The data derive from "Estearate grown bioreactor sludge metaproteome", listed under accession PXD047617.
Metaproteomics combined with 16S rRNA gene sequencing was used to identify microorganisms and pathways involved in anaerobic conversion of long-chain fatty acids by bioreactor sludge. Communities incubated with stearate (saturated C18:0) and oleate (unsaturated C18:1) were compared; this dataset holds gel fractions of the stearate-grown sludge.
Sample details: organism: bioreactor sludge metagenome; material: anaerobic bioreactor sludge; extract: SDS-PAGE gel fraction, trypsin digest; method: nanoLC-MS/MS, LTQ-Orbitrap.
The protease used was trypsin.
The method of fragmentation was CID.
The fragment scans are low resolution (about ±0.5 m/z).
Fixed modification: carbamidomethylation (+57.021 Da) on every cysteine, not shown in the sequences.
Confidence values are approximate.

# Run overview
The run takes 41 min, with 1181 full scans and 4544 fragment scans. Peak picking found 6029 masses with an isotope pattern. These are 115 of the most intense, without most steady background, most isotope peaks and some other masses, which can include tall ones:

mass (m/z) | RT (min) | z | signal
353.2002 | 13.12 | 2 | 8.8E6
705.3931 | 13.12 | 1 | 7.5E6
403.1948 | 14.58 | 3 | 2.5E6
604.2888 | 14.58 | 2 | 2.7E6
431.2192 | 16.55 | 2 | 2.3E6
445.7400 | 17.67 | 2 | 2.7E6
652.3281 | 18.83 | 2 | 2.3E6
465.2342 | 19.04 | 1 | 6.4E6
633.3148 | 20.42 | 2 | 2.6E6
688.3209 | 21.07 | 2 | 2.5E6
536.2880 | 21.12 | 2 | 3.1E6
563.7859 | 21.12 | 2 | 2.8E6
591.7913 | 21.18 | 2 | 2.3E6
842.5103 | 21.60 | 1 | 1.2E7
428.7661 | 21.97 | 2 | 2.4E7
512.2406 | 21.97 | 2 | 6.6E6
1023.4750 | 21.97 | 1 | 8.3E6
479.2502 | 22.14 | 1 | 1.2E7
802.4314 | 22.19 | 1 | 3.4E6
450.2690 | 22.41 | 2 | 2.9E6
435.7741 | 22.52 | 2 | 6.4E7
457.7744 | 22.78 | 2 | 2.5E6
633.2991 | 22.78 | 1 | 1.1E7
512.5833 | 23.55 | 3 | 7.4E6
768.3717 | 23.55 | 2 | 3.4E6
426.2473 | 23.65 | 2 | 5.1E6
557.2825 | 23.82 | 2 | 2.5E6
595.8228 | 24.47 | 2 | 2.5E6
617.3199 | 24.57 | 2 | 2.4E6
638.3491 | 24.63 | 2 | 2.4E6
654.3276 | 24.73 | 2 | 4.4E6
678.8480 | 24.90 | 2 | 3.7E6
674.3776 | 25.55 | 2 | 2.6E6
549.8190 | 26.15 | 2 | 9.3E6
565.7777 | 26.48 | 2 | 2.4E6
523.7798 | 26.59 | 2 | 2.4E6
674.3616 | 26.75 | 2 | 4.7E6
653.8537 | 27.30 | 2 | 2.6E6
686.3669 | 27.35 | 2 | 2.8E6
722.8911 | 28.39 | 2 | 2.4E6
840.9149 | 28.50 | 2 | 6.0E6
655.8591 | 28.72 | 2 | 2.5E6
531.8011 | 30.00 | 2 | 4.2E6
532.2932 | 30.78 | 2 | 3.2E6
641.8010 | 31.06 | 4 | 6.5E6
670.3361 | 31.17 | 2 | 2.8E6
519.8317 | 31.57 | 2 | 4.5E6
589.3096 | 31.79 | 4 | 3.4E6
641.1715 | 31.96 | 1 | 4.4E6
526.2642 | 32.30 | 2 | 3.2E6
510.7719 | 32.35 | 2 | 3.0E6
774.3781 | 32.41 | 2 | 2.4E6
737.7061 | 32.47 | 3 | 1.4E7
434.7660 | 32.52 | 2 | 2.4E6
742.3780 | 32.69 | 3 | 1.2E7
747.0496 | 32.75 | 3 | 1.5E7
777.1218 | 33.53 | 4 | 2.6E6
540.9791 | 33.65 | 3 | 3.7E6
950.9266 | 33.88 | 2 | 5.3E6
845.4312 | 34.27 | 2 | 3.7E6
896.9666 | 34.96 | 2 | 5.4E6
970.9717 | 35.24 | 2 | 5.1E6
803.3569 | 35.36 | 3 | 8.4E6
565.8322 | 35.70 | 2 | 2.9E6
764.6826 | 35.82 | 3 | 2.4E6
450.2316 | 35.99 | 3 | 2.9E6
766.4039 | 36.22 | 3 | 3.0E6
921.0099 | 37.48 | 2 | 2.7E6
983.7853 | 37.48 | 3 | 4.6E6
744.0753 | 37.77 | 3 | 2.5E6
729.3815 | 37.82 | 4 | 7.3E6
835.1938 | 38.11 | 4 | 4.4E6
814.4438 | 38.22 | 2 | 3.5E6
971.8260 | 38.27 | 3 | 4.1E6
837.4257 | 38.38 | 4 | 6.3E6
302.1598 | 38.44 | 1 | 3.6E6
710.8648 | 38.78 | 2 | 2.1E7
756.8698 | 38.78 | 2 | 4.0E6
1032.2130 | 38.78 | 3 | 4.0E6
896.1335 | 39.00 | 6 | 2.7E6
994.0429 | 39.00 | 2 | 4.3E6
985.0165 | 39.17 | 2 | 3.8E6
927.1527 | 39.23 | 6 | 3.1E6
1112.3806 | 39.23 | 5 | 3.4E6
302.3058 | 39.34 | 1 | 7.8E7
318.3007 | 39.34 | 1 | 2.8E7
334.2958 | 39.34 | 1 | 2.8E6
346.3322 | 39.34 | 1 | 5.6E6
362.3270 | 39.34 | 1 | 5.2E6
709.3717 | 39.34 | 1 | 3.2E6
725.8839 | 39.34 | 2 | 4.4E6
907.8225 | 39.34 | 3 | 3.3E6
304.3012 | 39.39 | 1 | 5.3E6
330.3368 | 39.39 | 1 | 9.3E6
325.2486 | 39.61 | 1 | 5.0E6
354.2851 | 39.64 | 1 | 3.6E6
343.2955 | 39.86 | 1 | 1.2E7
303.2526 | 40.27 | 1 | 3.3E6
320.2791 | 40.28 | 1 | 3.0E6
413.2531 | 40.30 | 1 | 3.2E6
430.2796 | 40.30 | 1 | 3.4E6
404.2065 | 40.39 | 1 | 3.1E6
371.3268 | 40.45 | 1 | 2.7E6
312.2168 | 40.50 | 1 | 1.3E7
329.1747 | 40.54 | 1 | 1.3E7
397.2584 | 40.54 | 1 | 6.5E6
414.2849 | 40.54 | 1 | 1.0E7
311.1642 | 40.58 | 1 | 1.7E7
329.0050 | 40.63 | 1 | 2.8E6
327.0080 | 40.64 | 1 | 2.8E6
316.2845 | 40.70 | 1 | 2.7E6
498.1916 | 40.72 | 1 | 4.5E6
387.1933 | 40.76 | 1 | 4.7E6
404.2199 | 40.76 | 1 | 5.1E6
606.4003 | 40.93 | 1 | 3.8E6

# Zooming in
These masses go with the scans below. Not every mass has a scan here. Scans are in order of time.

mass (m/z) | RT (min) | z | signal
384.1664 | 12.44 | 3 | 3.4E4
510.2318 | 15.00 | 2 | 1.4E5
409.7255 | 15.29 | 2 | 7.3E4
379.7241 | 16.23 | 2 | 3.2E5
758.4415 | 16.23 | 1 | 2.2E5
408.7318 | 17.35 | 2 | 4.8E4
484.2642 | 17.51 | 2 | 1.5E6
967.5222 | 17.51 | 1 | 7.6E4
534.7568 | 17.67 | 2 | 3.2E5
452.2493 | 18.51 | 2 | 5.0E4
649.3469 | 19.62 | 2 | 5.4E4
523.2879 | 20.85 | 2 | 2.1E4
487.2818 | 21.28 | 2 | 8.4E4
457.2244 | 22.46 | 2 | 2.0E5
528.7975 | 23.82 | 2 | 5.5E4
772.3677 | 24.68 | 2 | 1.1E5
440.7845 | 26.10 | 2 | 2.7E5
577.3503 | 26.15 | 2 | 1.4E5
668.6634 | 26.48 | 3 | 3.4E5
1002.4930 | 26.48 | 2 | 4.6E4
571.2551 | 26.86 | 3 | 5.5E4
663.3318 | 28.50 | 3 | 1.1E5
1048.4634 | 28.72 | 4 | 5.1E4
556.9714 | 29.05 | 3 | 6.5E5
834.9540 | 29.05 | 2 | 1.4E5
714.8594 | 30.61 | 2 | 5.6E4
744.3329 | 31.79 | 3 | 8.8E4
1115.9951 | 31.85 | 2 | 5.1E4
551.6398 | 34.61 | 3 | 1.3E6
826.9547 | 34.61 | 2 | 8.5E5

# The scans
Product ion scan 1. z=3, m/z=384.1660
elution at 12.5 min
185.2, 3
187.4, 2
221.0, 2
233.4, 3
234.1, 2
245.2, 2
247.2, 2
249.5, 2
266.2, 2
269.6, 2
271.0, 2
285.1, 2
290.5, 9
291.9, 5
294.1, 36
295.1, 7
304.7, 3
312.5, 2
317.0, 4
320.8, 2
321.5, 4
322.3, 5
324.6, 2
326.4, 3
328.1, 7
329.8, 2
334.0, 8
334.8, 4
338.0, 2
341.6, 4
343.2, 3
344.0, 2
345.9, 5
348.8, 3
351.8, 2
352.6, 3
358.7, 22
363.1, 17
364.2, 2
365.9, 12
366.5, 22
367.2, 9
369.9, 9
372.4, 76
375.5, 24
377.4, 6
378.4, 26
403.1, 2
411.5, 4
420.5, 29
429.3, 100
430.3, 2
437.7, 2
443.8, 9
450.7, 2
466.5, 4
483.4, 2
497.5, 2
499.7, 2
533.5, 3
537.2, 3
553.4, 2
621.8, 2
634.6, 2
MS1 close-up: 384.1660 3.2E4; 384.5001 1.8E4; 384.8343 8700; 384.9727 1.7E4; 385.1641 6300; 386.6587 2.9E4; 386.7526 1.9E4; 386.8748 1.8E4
Fragment assignments: -
Leading candidate: no peptide assigned

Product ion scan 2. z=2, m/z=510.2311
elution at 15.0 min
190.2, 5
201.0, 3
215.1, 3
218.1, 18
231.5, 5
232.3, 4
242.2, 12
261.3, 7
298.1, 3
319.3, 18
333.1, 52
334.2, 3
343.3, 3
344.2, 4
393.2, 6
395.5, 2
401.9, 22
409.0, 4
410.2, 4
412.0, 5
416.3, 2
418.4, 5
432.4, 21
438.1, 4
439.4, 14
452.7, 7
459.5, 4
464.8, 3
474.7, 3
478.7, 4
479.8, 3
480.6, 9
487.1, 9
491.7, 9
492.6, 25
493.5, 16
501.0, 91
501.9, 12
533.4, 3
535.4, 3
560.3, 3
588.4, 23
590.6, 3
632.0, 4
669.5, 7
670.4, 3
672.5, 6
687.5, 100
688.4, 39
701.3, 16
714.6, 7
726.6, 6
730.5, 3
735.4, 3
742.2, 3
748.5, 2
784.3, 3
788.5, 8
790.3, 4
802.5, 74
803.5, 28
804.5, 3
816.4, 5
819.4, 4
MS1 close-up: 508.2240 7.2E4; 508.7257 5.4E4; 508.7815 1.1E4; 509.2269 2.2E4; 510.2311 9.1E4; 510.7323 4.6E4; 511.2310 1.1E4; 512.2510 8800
Fragment assignments:
232.3	y2
319.3	y3
432.4	y4
533.4	y5
687.5	y7
802.5	y8
401.9	y8++
218.1	b2
333.1	b3
487.1	b5
588.4	b6
701.3	b7
788.5	b8
669.5	y7-H2O
190.2	a2
501.0	precursor-H2O++
688.4	y7 iso1
803.5	y8 iso1
Leading candidate: GCDPGTLSGR (firm, 99%)

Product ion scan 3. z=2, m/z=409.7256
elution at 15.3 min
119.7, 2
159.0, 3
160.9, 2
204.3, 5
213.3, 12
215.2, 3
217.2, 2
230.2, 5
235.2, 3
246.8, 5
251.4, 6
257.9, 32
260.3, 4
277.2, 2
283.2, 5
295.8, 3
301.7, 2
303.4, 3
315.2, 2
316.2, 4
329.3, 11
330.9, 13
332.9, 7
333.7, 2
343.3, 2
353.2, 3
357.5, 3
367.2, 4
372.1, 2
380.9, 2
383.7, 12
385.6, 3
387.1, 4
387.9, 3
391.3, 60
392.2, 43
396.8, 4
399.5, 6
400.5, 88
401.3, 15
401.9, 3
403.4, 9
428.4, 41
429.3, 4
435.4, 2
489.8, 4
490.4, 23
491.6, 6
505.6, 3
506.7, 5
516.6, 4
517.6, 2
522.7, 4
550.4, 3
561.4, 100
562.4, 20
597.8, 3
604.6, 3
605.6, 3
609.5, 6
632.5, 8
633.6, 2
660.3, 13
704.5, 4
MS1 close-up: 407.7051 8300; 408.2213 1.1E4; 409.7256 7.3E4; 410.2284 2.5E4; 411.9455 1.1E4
Fragment assignments:
391.3	y3
490.4	y4
561.4	y5
660.3	y6
330.9	y6++
329.3	b4
428.4	b5
277.2	y2-NH3
230.2	a3
400.5	precursor-H2O++
429.3	b5 iso1
491.6	y4 iso1
562.4	y5 iso1
Leading candidate: TGVAVPM[+15.9949]K (good, 90%)

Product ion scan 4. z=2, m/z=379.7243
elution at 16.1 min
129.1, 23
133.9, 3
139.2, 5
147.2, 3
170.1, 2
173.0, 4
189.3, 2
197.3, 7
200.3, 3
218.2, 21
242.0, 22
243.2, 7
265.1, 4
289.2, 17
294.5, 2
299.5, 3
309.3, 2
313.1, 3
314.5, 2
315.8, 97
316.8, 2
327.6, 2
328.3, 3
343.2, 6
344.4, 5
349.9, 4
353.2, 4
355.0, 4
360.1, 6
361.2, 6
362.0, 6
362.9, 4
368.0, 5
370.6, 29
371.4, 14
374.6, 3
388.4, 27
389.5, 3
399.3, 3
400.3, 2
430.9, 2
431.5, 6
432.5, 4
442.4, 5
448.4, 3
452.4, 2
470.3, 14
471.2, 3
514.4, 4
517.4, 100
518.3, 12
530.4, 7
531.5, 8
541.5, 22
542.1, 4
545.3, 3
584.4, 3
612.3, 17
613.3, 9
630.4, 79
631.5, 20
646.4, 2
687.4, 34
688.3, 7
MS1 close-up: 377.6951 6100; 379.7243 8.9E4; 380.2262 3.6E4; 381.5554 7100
Fragment assignments:
147.2	y1
218.2	y2
289.2	y3
388.4	y4
517.4	y5
630.4	y6
315.8	y6++
687.4	y7
129.1	b2
242.0	b3
470.3	b5
541.5	b6
612.3	b7
353.2	b4-H2O
452.4	b5-H2O
584.4	a7
370.6	precursor-H2O++
389.5	y4 iso1
471.2	b5 iso1
518.3	y5 iso1
613.3	b7 iso1
631.5	y6 iso1
688.3	y7 iso1
Leading candidate: AGLEVAAK (firm, 98%)

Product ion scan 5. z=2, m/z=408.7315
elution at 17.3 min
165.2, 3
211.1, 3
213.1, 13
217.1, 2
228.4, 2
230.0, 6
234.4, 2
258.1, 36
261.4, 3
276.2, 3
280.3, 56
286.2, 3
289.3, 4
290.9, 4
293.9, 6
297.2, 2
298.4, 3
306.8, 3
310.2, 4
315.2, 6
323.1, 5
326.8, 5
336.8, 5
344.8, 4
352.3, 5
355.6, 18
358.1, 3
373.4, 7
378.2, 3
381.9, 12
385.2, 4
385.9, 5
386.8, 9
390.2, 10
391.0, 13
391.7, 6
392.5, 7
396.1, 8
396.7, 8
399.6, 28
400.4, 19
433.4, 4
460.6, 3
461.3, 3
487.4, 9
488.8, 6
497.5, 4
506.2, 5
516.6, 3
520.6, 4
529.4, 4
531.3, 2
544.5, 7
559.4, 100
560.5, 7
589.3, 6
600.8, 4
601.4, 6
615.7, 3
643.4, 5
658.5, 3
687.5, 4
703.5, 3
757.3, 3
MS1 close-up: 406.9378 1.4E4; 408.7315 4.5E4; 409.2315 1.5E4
Fragment assignments: -
Leading candidate: unidentified

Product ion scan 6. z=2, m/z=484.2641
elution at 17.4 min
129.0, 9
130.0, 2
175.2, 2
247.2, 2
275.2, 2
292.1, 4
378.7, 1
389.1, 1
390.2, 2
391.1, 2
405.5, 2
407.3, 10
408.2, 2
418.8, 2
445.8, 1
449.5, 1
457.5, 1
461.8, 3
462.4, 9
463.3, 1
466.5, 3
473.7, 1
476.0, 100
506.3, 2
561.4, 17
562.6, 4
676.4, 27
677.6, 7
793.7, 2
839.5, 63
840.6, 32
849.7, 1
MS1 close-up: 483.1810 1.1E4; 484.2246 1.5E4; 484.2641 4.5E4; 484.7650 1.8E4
Fragment assignments:
175.2	y1
462.4	y4
561.4	y5
676.4	y6
839.5	y7
292.1	b2
407.3	b3
506.3	b4
275.2	b2-NH3
390.2	b3-NH3
408.2	b3 iso1
463.3	y4 iso1
562.6	y5 iso1
677.6	y6 iso1
840.6	y7 iso1
Leading candidate: KYDVSSLR (firm, 99%)

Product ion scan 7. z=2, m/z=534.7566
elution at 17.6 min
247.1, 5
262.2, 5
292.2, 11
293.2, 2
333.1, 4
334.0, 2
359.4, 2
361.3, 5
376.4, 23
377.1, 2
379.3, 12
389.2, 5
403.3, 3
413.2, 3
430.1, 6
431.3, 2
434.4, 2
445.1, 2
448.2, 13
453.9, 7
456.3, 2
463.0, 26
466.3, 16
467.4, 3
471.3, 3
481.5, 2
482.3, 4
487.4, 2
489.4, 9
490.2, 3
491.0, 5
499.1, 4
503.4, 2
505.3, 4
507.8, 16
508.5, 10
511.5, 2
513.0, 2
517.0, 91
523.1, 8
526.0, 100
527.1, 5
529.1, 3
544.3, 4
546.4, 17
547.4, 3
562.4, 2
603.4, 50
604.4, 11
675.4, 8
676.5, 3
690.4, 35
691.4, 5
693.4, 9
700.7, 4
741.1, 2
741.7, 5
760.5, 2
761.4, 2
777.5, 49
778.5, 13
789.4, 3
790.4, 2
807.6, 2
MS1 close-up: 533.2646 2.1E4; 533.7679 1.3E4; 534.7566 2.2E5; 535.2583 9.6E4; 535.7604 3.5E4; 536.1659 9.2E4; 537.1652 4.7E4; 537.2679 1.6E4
Fragment assignments:
262.2	y2
376.4	y3
489.4	y4
546.4	y5
603.4	y6
690.4	y7
777.5	y8
463.0	y9++
292.2	b3
379.3	b4
466.3	b5
523.1	b6
693.4	b8
807.6	b9
361.3	b4-H2O
448.2	b5-H2O
505.3	b6-H2O
675.4	b8-H2O
789.4	b9-H2O
526.0	precursor-H2O++
467.4	b5 iso1
490.2	y4 iso1
547.4	y5 iso1
604.4	y6 iso1
676.5	b8-H2O iso1
691.4	y7 iso1
778.5	y8 iso1
Leading candidate: SGFSSGGLNSR (firm, 99%)

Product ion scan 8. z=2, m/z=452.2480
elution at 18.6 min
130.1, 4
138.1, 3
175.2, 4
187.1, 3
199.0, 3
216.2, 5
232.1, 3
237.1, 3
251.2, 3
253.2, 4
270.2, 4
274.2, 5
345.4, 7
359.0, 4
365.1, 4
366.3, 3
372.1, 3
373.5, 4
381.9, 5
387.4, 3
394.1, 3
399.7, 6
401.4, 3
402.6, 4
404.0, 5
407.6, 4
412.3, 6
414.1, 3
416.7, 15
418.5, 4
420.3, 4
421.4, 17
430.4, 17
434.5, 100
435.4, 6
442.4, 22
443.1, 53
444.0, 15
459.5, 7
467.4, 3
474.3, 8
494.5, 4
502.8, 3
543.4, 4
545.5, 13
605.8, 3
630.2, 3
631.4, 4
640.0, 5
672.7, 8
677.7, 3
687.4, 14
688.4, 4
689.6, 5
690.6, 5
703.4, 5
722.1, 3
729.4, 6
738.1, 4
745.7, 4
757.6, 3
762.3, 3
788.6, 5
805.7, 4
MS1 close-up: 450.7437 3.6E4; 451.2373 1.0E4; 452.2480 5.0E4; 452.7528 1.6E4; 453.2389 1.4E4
Fragment assignments:
175.2	y1
345.4	y3
474.3	y4
545.5	y5
430.4	b5
729.4	b8
412.3	b5-H2O
443.1	precursor-H2O++
Leading candidate: GTSLAEAVR (firm, 98%)

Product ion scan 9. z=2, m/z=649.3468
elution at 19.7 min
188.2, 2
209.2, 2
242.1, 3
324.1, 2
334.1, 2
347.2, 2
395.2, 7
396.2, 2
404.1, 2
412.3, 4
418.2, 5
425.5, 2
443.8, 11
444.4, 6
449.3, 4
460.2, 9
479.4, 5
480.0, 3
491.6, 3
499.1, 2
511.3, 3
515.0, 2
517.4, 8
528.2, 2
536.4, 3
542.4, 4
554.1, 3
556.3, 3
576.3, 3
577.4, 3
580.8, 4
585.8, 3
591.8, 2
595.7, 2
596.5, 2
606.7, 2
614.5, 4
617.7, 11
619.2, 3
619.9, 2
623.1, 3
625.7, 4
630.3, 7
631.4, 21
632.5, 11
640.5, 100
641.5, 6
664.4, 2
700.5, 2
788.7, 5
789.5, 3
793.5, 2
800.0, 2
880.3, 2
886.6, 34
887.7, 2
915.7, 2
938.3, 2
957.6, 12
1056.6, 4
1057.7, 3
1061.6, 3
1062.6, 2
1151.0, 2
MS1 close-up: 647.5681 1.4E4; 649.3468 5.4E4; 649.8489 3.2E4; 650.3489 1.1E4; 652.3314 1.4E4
Fragment assignments:
347.2	y3
418.2	y4
886.6	y10
443.8	y10++
957.6	y11
479.4	y11++
1056.6	y12
242.1	b2
412.3	b4
542.4	y6-H2O
664.4	b7-NH3
640.5	precursor-H2O++
887.7	y10 iso1
1057.7	y12 iso1
Leading candidate: QIVAPTAGAAAGDR (firm, 99%)

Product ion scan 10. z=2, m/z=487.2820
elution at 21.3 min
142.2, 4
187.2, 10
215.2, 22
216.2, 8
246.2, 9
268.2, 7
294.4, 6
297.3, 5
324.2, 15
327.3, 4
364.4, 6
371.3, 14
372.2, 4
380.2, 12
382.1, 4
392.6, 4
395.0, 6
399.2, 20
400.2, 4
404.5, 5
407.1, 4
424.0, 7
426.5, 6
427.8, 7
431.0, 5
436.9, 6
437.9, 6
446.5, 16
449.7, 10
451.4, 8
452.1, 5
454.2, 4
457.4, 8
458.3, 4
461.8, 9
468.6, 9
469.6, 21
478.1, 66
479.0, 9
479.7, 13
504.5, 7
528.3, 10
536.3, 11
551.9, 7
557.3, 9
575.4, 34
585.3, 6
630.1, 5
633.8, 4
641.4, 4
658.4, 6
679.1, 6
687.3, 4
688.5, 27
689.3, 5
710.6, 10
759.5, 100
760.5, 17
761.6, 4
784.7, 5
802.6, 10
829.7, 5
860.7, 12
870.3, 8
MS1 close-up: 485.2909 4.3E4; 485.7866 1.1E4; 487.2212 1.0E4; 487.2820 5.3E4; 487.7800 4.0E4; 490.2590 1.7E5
Fragment assignments:
246.2	y2
446.5	y4
575.4	y5
688.5	y6
759.5	y7
380.2	y7++
860.7	y8
215.2	b2
399.2	b4
528.3	b5
268.2	b3-H2O
710.6	b7-H2O
187.2	a2
371.3	y7-H2O++ or a4
478.1	precursor-H2O++
400.2	b4 iso1
760.5	y7 iso1
Leading candidate: ITAIEAEVK (good, 95%)

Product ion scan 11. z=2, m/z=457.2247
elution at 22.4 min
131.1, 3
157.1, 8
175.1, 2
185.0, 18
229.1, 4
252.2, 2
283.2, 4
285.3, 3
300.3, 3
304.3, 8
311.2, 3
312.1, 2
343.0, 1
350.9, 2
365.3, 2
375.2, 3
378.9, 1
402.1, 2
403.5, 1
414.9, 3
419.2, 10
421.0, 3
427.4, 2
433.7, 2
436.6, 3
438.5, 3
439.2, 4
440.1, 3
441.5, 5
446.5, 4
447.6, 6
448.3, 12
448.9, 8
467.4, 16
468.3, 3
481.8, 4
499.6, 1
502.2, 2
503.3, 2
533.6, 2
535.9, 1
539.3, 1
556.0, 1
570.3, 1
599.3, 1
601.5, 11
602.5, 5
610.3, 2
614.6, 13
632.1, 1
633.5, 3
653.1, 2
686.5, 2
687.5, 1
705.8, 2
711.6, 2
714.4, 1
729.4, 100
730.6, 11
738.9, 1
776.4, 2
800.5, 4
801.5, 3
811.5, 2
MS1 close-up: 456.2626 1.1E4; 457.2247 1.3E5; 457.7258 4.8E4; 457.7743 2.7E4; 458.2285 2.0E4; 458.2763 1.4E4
Fragment assignments:
304.3	y2
467.4	y3
614.6	y4
729.4	y5
800.5	y6
300.3	b3
419.2	a4
448.3	precursor-H2O++
468.3	y3 iso1
730.6	y5 iso1
Leading candidate: LADFYER (firm, 98%)

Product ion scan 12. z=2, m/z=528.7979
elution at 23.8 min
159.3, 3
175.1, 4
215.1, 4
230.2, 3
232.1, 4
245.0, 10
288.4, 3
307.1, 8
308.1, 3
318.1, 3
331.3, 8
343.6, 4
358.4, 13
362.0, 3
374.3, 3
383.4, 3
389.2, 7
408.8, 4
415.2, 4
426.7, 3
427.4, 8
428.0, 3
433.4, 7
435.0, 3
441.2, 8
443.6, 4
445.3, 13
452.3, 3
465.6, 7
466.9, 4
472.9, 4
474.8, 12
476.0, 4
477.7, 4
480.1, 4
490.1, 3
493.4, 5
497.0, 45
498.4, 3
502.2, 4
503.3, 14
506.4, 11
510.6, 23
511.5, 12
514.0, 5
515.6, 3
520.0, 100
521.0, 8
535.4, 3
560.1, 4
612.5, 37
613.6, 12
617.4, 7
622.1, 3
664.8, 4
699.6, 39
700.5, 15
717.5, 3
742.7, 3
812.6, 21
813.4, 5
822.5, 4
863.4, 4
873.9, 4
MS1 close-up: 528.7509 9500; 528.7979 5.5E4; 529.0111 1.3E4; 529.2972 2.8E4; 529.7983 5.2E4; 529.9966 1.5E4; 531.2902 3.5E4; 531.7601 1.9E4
Fragment assignments:
175.1	y1
331.3	y3
515.6	y5
612.5	y6
699.6	y7
812.6	y8
245.0	b2
358.4	b3
445.3	b4
498.4	y5-NH3
427.4	b4-H2O or y4-NH3
520.0	precursor-H2O++
613.6	y6 iso1
700.5	y7 iso1
813.4	y8 iso1
Leading candidate: M[+15.9949]PLSPAIVGR (firm, 98%)

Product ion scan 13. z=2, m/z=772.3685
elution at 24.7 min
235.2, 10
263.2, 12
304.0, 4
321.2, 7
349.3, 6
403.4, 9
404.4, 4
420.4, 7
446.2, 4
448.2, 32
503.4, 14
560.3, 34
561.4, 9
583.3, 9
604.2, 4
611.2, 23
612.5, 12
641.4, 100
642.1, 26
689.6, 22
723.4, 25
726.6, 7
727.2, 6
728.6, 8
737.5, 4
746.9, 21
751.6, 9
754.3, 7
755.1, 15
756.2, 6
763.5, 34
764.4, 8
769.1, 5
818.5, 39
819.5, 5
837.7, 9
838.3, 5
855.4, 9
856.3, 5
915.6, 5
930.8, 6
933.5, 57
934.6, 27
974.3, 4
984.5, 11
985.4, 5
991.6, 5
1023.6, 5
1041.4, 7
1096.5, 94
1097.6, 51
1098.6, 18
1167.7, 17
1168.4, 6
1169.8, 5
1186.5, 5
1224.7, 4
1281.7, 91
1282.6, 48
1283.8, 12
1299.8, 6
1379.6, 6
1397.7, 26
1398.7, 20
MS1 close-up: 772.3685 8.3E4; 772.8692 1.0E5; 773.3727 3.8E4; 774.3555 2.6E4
Fragment assignments:
503.4	y5
560.3	y6
689.6	y7
818.5	y8
933.5	y9
1096.5	y10
1167.7	y11
1224.7	y12
1281.7	y13
641.4	y13++
263.2	b2
448.2	b5
611.2	b6
855.4	b8
984.5	b9
1041.4	b10
1098.6	b11
1397.7	b14
915.6	y9-H2O
1023.6	b10-H2O
1379.6	b14-H2O
235.2	a2
349.3	a4
420.4	a5
583.3	a6
763.5	precursor-H2O++
561.4	y6 iso1
819.5	y8 iso1
856.3	b8 iso1
934.6	y9 iso1
985.4	b9 iso1
1097.6	y10 iso1
1282.6	y13 iso1
1398.7	b14 iso1
Leading candidate: VYGGAYDEEGGSLVK (firm, 99%)

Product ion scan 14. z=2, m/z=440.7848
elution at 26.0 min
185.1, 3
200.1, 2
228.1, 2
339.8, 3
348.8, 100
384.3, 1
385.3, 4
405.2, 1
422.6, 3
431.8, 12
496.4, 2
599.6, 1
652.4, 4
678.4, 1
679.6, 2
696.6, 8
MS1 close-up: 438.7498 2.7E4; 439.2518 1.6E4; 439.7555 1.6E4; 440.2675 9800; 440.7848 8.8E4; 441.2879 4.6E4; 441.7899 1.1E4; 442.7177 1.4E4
Fragment assignments:
385.3	y3
696.6	y6
348.8	y6++
185.1	b2
496.4	b5
679.6	y6-NH3
339.8	y6-H2O++
431.8	precursor-H2O++
Leading candidate: LAPTIPLR (firm, 98%)

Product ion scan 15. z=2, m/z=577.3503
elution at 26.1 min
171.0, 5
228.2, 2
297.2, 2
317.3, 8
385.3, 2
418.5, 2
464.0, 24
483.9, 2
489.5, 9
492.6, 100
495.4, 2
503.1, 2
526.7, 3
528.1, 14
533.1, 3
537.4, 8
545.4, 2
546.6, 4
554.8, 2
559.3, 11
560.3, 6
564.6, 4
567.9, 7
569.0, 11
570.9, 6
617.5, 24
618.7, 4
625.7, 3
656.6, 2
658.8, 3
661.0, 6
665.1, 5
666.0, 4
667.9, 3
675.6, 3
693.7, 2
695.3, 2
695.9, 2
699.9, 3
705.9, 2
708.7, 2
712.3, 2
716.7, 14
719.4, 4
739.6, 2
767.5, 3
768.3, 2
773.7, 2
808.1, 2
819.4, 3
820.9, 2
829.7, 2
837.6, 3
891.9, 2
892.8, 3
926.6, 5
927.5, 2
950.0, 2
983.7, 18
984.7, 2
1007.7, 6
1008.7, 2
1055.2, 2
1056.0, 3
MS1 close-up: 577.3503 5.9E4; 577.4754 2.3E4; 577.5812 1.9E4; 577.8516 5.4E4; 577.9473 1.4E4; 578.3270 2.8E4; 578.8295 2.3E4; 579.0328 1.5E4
Fragment assignments:
317.3	y3
418.5	y4
489.5	y5
617.5	y6
716.7	y7
829.7	y8
926.6	y9
464.0	y9++
983.7	y10
492.6	y10++
528.1	y11++
228.2	b3
537.4	b6
837.6	b9
1007.7	b11
297.2	a4
927.5	y9 iso1
984.7	y10 iso1
1008.7	b11 iso1
Leading candidate: VAGPLVQATGLK (firm, 99%)

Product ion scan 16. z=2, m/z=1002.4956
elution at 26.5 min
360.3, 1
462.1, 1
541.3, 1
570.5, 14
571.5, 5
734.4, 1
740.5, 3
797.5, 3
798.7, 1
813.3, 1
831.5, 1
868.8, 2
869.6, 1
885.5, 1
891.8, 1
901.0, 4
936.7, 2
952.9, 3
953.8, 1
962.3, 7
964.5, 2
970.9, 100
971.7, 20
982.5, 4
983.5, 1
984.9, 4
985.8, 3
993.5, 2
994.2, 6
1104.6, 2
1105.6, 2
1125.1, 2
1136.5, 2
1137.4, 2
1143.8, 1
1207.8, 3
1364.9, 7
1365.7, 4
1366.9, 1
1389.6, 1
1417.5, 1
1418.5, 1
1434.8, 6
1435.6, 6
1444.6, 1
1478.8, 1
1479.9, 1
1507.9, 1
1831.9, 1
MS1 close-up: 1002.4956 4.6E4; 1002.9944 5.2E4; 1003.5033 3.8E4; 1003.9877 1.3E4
Fragment assignments:
360.3	y3
570.5	y5
740.5	y7
797.5	y8
868.8	y9
1364.9	y13
1136.5	b10
1207.8	b11
1434.8	b14
982.5	b9-NH3
993.5	precursor-H2O++
571.5	y5 iso1
798.7	y8 iso1
869.6	y9 iso1
983.5	b9-NH3 iso1
1137.4	b10 iso1
1365.7	y13 iso1
1435.6	b14 iso1
Leading candidate: GM[+15.9949]TGYNPYVHAGGIPLGQR (good, 90%)

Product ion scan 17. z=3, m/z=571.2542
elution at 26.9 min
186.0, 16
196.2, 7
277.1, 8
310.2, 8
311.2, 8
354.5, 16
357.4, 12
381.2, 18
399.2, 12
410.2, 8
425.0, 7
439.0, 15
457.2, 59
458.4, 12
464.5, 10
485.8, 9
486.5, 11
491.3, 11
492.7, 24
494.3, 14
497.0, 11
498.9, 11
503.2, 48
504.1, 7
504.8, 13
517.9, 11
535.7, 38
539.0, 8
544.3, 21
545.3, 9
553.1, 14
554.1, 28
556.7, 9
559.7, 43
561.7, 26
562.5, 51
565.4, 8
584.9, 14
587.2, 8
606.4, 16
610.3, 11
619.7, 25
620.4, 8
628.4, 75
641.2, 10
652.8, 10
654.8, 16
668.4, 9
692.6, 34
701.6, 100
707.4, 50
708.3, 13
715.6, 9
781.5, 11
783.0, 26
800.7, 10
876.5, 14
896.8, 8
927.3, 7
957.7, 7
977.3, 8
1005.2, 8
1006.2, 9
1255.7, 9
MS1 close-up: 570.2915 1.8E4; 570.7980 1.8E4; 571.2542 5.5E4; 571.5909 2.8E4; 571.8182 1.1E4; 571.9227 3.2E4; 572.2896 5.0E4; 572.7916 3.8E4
Fragment assignments:
457.2	y4
544.3	y5
707.4	y6
354.5	y6++
497.0	y9++
554.1	y11++
701.6	y14++
783.0	y15++
311.2	b2
606.4	b5
876.5	b9
503.2	b10++
584.9	b11++
1255.7	b12
628.4	b12++
692.6	y14-H2O++
494.3	b10-H2O++
439.0	b9++ or y13+++
565.4	precursor-H2O+++
545.3	y5 iso1
708.3	y6 iso1
Leading candidate: FYSAHGGGVEYSPFGH (firm, 99%)

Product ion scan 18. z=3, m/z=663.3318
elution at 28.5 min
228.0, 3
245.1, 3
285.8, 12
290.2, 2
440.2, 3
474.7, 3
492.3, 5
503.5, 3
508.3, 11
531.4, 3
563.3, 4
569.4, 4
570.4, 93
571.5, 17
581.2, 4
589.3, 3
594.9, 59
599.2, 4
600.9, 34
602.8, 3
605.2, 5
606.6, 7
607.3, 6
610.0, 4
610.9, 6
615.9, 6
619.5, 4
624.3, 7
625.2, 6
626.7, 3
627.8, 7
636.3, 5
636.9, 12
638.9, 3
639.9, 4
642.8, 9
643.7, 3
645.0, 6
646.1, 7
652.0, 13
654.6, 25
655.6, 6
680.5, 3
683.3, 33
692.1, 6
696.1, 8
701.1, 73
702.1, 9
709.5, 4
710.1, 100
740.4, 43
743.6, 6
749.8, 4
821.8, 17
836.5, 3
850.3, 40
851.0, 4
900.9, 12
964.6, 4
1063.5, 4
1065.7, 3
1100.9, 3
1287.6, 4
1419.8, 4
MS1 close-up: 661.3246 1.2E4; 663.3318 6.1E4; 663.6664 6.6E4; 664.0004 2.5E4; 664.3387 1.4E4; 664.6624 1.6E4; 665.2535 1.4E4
Fragment assignments:
570.4	y5
285.8	y5++
683.3	y6
740.4	y7
503.5	y10++
821.8	y15++
850.3	y16++
900.9	y17++
600.9	y17+++
290.2	b3
624.3	b6
710.1	b14++
594.9	y17-H2O+++
607.3	b6-NH3
1287.6	b13-H2O
701.1	b14-H2O++
571.5	y5 iso1
Leading candidate: GMTGYNPYVHAGGIPLGQR (good, 90%)

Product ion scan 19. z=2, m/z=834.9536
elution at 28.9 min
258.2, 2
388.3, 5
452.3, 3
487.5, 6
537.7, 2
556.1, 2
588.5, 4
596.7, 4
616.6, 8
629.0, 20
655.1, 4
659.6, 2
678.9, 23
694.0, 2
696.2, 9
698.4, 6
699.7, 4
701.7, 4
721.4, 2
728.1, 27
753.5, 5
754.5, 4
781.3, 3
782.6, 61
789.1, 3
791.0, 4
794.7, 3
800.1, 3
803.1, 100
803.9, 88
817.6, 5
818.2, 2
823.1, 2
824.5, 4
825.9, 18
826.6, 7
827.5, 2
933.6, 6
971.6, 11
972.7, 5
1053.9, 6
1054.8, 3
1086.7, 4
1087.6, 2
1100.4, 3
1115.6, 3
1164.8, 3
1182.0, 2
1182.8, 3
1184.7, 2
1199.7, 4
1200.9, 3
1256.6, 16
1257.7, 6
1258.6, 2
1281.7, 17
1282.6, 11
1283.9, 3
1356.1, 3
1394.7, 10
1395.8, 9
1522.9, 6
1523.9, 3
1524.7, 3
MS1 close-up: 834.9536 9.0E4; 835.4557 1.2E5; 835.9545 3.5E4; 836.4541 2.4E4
Fragment assignments:
388.3	y3
487.5	y4
616.6	y5
753.5	y6
824.5	y7
971.6	y8
1086.7	y9
1199.7	y10
1256.6	y11
629.0	y11++
728.1	y13++
698.4	b7
1281.7	b12
1394.7	b13
1522.9	b14
258.2	y2-NH3
452.3	b5-H2O
1164.8	b11-H2O
817.6	a8
825.9	precursor-H2O++
972.7	y8 iso1
1087.6	y9 iso1
1200.9	y10 iso1
1257.7	y11 iso1
1282.6	b12 iso1
1395.8	b13 iso1
1523.9	b14 iso1
Leading candidate: TIVVGLDM[+15.9949]AHEVLQK (firm, 99%)

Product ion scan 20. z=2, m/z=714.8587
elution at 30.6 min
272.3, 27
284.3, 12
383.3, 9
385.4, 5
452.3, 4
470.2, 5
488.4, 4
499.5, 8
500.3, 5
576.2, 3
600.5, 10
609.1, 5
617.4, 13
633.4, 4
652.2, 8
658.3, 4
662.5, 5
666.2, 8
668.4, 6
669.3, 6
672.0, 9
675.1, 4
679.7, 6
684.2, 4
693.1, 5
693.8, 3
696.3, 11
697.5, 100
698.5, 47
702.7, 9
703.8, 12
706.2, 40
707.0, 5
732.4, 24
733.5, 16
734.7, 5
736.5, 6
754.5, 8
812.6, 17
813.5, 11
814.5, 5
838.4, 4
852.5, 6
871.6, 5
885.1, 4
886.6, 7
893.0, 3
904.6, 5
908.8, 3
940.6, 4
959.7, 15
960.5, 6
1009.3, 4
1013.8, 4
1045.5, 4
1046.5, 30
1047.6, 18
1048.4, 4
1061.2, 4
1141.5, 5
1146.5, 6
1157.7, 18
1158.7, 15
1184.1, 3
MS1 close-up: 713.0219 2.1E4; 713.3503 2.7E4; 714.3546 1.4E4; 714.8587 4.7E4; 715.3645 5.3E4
Fragment assignments:
272.3	y2
385.4	y3
499.5	y4
600.5	y5
697.5	y6
812.6	y7
959.7	y8
1046.5	y9
284.3	b3
383.3	b4
470.2	b5
617.4	b6
732.4	b7
1157.7	b11
452.3	b5-H2O
706.2	precursor-H2O++
698.5	y6 iso1
813.5	y7 iso1
960.5	y8 iso1
1047.6	y9 iso1
1158.7	b11 iso1
Leading candidate: PADVSFDPTNIPR (firm, 99%)

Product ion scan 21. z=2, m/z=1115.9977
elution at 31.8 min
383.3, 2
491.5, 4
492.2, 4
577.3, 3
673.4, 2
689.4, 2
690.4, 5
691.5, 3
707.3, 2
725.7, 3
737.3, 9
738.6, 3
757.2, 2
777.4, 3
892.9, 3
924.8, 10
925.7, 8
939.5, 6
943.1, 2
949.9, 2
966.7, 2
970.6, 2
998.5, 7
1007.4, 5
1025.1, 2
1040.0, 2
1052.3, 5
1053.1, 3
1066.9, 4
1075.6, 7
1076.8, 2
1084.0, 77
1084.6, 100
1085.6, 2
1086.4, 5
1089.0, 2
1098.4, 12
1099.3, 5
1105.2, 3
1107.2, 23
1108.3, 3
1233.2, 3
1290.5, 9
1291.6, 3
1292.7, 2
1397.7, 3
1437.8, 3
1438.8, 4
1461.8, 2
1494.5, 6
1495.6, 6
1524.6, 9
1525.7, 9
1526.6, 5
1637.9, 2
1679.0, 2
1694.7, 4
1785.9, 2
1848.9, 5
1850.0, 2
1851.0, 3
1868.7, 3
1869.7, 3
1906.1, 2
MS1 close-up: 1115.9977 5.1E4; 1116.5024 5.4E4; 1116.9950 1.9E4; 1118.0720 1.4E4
Fragment assignments:
737.3	y6
939.5	y8
1086.4	y9
1290.5	y11
1524.6	y13
1694.7	y15
1848.9	y17
924.8	y17++
707.3	b8
998.5	b11
1494.5	b15
1868.7	b18
577.3	b7-NH3
689.4	b8-H2O
690.4	b8-NH3
777.4	b9-NH3
1107.2	precursor-H2O++
691.5	b8-NH3 iso1
1291.6	y11 iso1
1495.6	b15 iso1
1525.7	y13 iso1
1850.0	y17 iso1
1869.7	b18 iso1
Leading candidate: GPNNPGGISFGFM[+15.9949]SDM[+15.9949]VQTSR (firm, 99%)

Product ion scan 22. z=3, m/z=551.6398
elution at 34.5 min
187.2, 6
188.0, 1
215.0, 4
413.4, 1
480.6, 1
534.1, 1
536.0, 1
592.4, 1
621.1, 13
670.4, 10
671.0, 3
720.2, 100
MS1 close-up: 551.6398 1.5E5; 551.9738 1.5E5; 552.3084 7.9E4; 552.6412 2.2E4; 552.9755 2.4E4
Fragment assignments:
621.1	y11++
670.4	y12++
720.2	y13++
215.0	b2
187.2	a2
Leading candidate: TIVVGLDMAHEVLQK (good, 90%)

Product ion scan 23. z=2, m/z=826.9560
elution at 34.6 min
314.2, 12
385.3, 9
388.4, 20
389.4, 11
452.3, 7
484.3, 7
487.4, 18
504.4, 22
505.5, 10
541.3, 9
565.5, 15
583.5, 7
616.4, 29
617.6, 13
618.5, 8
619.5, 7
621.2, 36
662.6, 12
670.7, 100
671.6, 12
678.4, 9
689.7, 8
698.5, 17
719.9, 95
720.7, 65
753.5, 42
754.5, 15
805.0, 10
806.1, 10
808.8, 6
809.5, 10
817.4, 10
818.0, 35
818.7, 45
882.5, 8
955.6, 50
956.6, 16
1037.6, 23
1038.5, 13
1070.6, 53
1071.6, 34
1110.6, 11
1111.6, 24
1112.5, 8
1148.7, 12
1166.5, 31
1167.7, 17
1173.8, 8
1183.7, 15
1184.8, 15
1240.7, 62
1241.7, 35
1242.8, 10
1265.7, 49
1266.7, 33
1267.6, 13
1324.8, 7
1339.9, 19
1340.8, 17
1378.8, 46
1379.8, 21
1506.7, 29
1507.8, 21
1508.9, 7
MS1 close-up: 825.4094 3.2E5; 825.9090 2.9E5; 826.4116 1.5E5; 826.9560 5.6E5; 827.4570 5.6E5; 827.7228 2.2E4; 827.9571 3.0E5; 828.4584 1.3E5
Same neutral mass as scan 22, in a different charge state and at about the same time. Shared peaks include scan 22's y11++, y12++ and y13++.
Fragment assignments:
388.4	y3
487.4	y4
616.4	y5
753.5	y6
955.6	y8
1070.6	y9
1183.7	y10
1240.7	y11
621.2	y11++
1339.9	y12
670.7	y12++
719.9	y13++
314.2	b3
583.5	b6
698.5	b7
1037.6	b10
1166.5	b11
1265.7	b12
1378.8	b13
1506.7	b14
452.3	b5-H2O
565.5	b6-H2O
882.5	b9-H2O
1148.7	b11-H2O
385.3	a4
818.0	precursor-H2O++
617.6	y5 iso1
754.5	y6 iso1
956.6	y8 iso1
1038.5	b10 iso1
1071.6	y9 iso1
1167.7	b11 iso1
1241.7	y11 iso1
1266.7	b12 iso1
1340.8	y12 iso1
1379.8	b13 iso1
1507.8	b14 iso1
Leading candidate: TIVVGLDMAHEVLQK (firm, 99%)

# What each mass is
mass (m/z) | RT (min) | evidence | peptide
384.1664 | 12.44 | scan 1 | no label
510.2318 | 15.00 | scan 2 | GCDPGTLSGR
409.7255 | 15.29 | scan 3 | TGVAVPM[+15.9949]K
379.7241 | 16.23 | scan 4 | AGLEVAAK
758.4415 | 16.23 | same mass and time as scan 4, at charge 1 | AGLEVAAK
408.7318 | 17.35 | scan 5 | no label
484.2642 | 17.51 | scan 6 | KYDVSSLR
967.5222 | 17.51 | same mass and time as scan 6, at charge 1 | KYDVSSLR
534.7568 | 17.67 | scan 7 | SGFSSGGLNSR
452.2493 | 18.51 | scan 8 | GTSLAEAVR
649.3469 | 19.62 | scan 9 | QIVAPTAGAAAGDR
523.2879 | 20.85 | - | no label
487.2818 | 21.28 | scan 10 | ITAIEAEVK
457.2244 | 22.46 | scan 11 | LADFYER
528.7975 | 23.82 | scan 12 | M[+15.9949]PLSPAIVGR
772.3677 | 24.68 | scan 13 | VYGGAYDEEGGSLVK
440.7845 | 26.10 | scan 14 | LAPTIPLR
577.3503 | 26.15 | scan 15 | VAGPLVQATGLK
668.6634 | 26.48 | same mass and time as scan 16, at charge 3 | GM[+15.9949]TGYNPYVHAGGIPLGQR
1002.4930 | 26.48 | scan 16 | GM[+15.9949]TGYNPYVHAGGIPLGQR
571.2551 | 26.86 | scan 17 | FYSAHGGGVEYSPFGH
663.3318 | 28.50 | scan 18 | GMTGYNPYVHAGGIPLGQR
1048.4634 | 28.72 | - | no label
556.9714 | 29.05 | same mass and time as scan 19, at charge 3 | TIVVGLDM[+15.9949]AHEVLQK
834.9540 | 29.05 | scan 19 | TIVVGLDM[+15.9949]AHEVLQK
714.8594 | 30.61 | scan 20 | PADVSFDPTNIPR
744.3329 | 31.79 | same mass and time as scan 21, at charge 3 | GPNNPGGISFGFM[+15.9949]SDM[+15.9949]VQTSR
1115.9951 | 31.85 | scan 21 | GPNNPGGISFGFM[+15.9949]SDM[+15.9949]VQTSR
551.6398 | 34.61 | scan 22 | TIVVGLDMAHEVLQK
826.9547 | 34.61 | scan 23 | TIVVGLDMAHEVLQK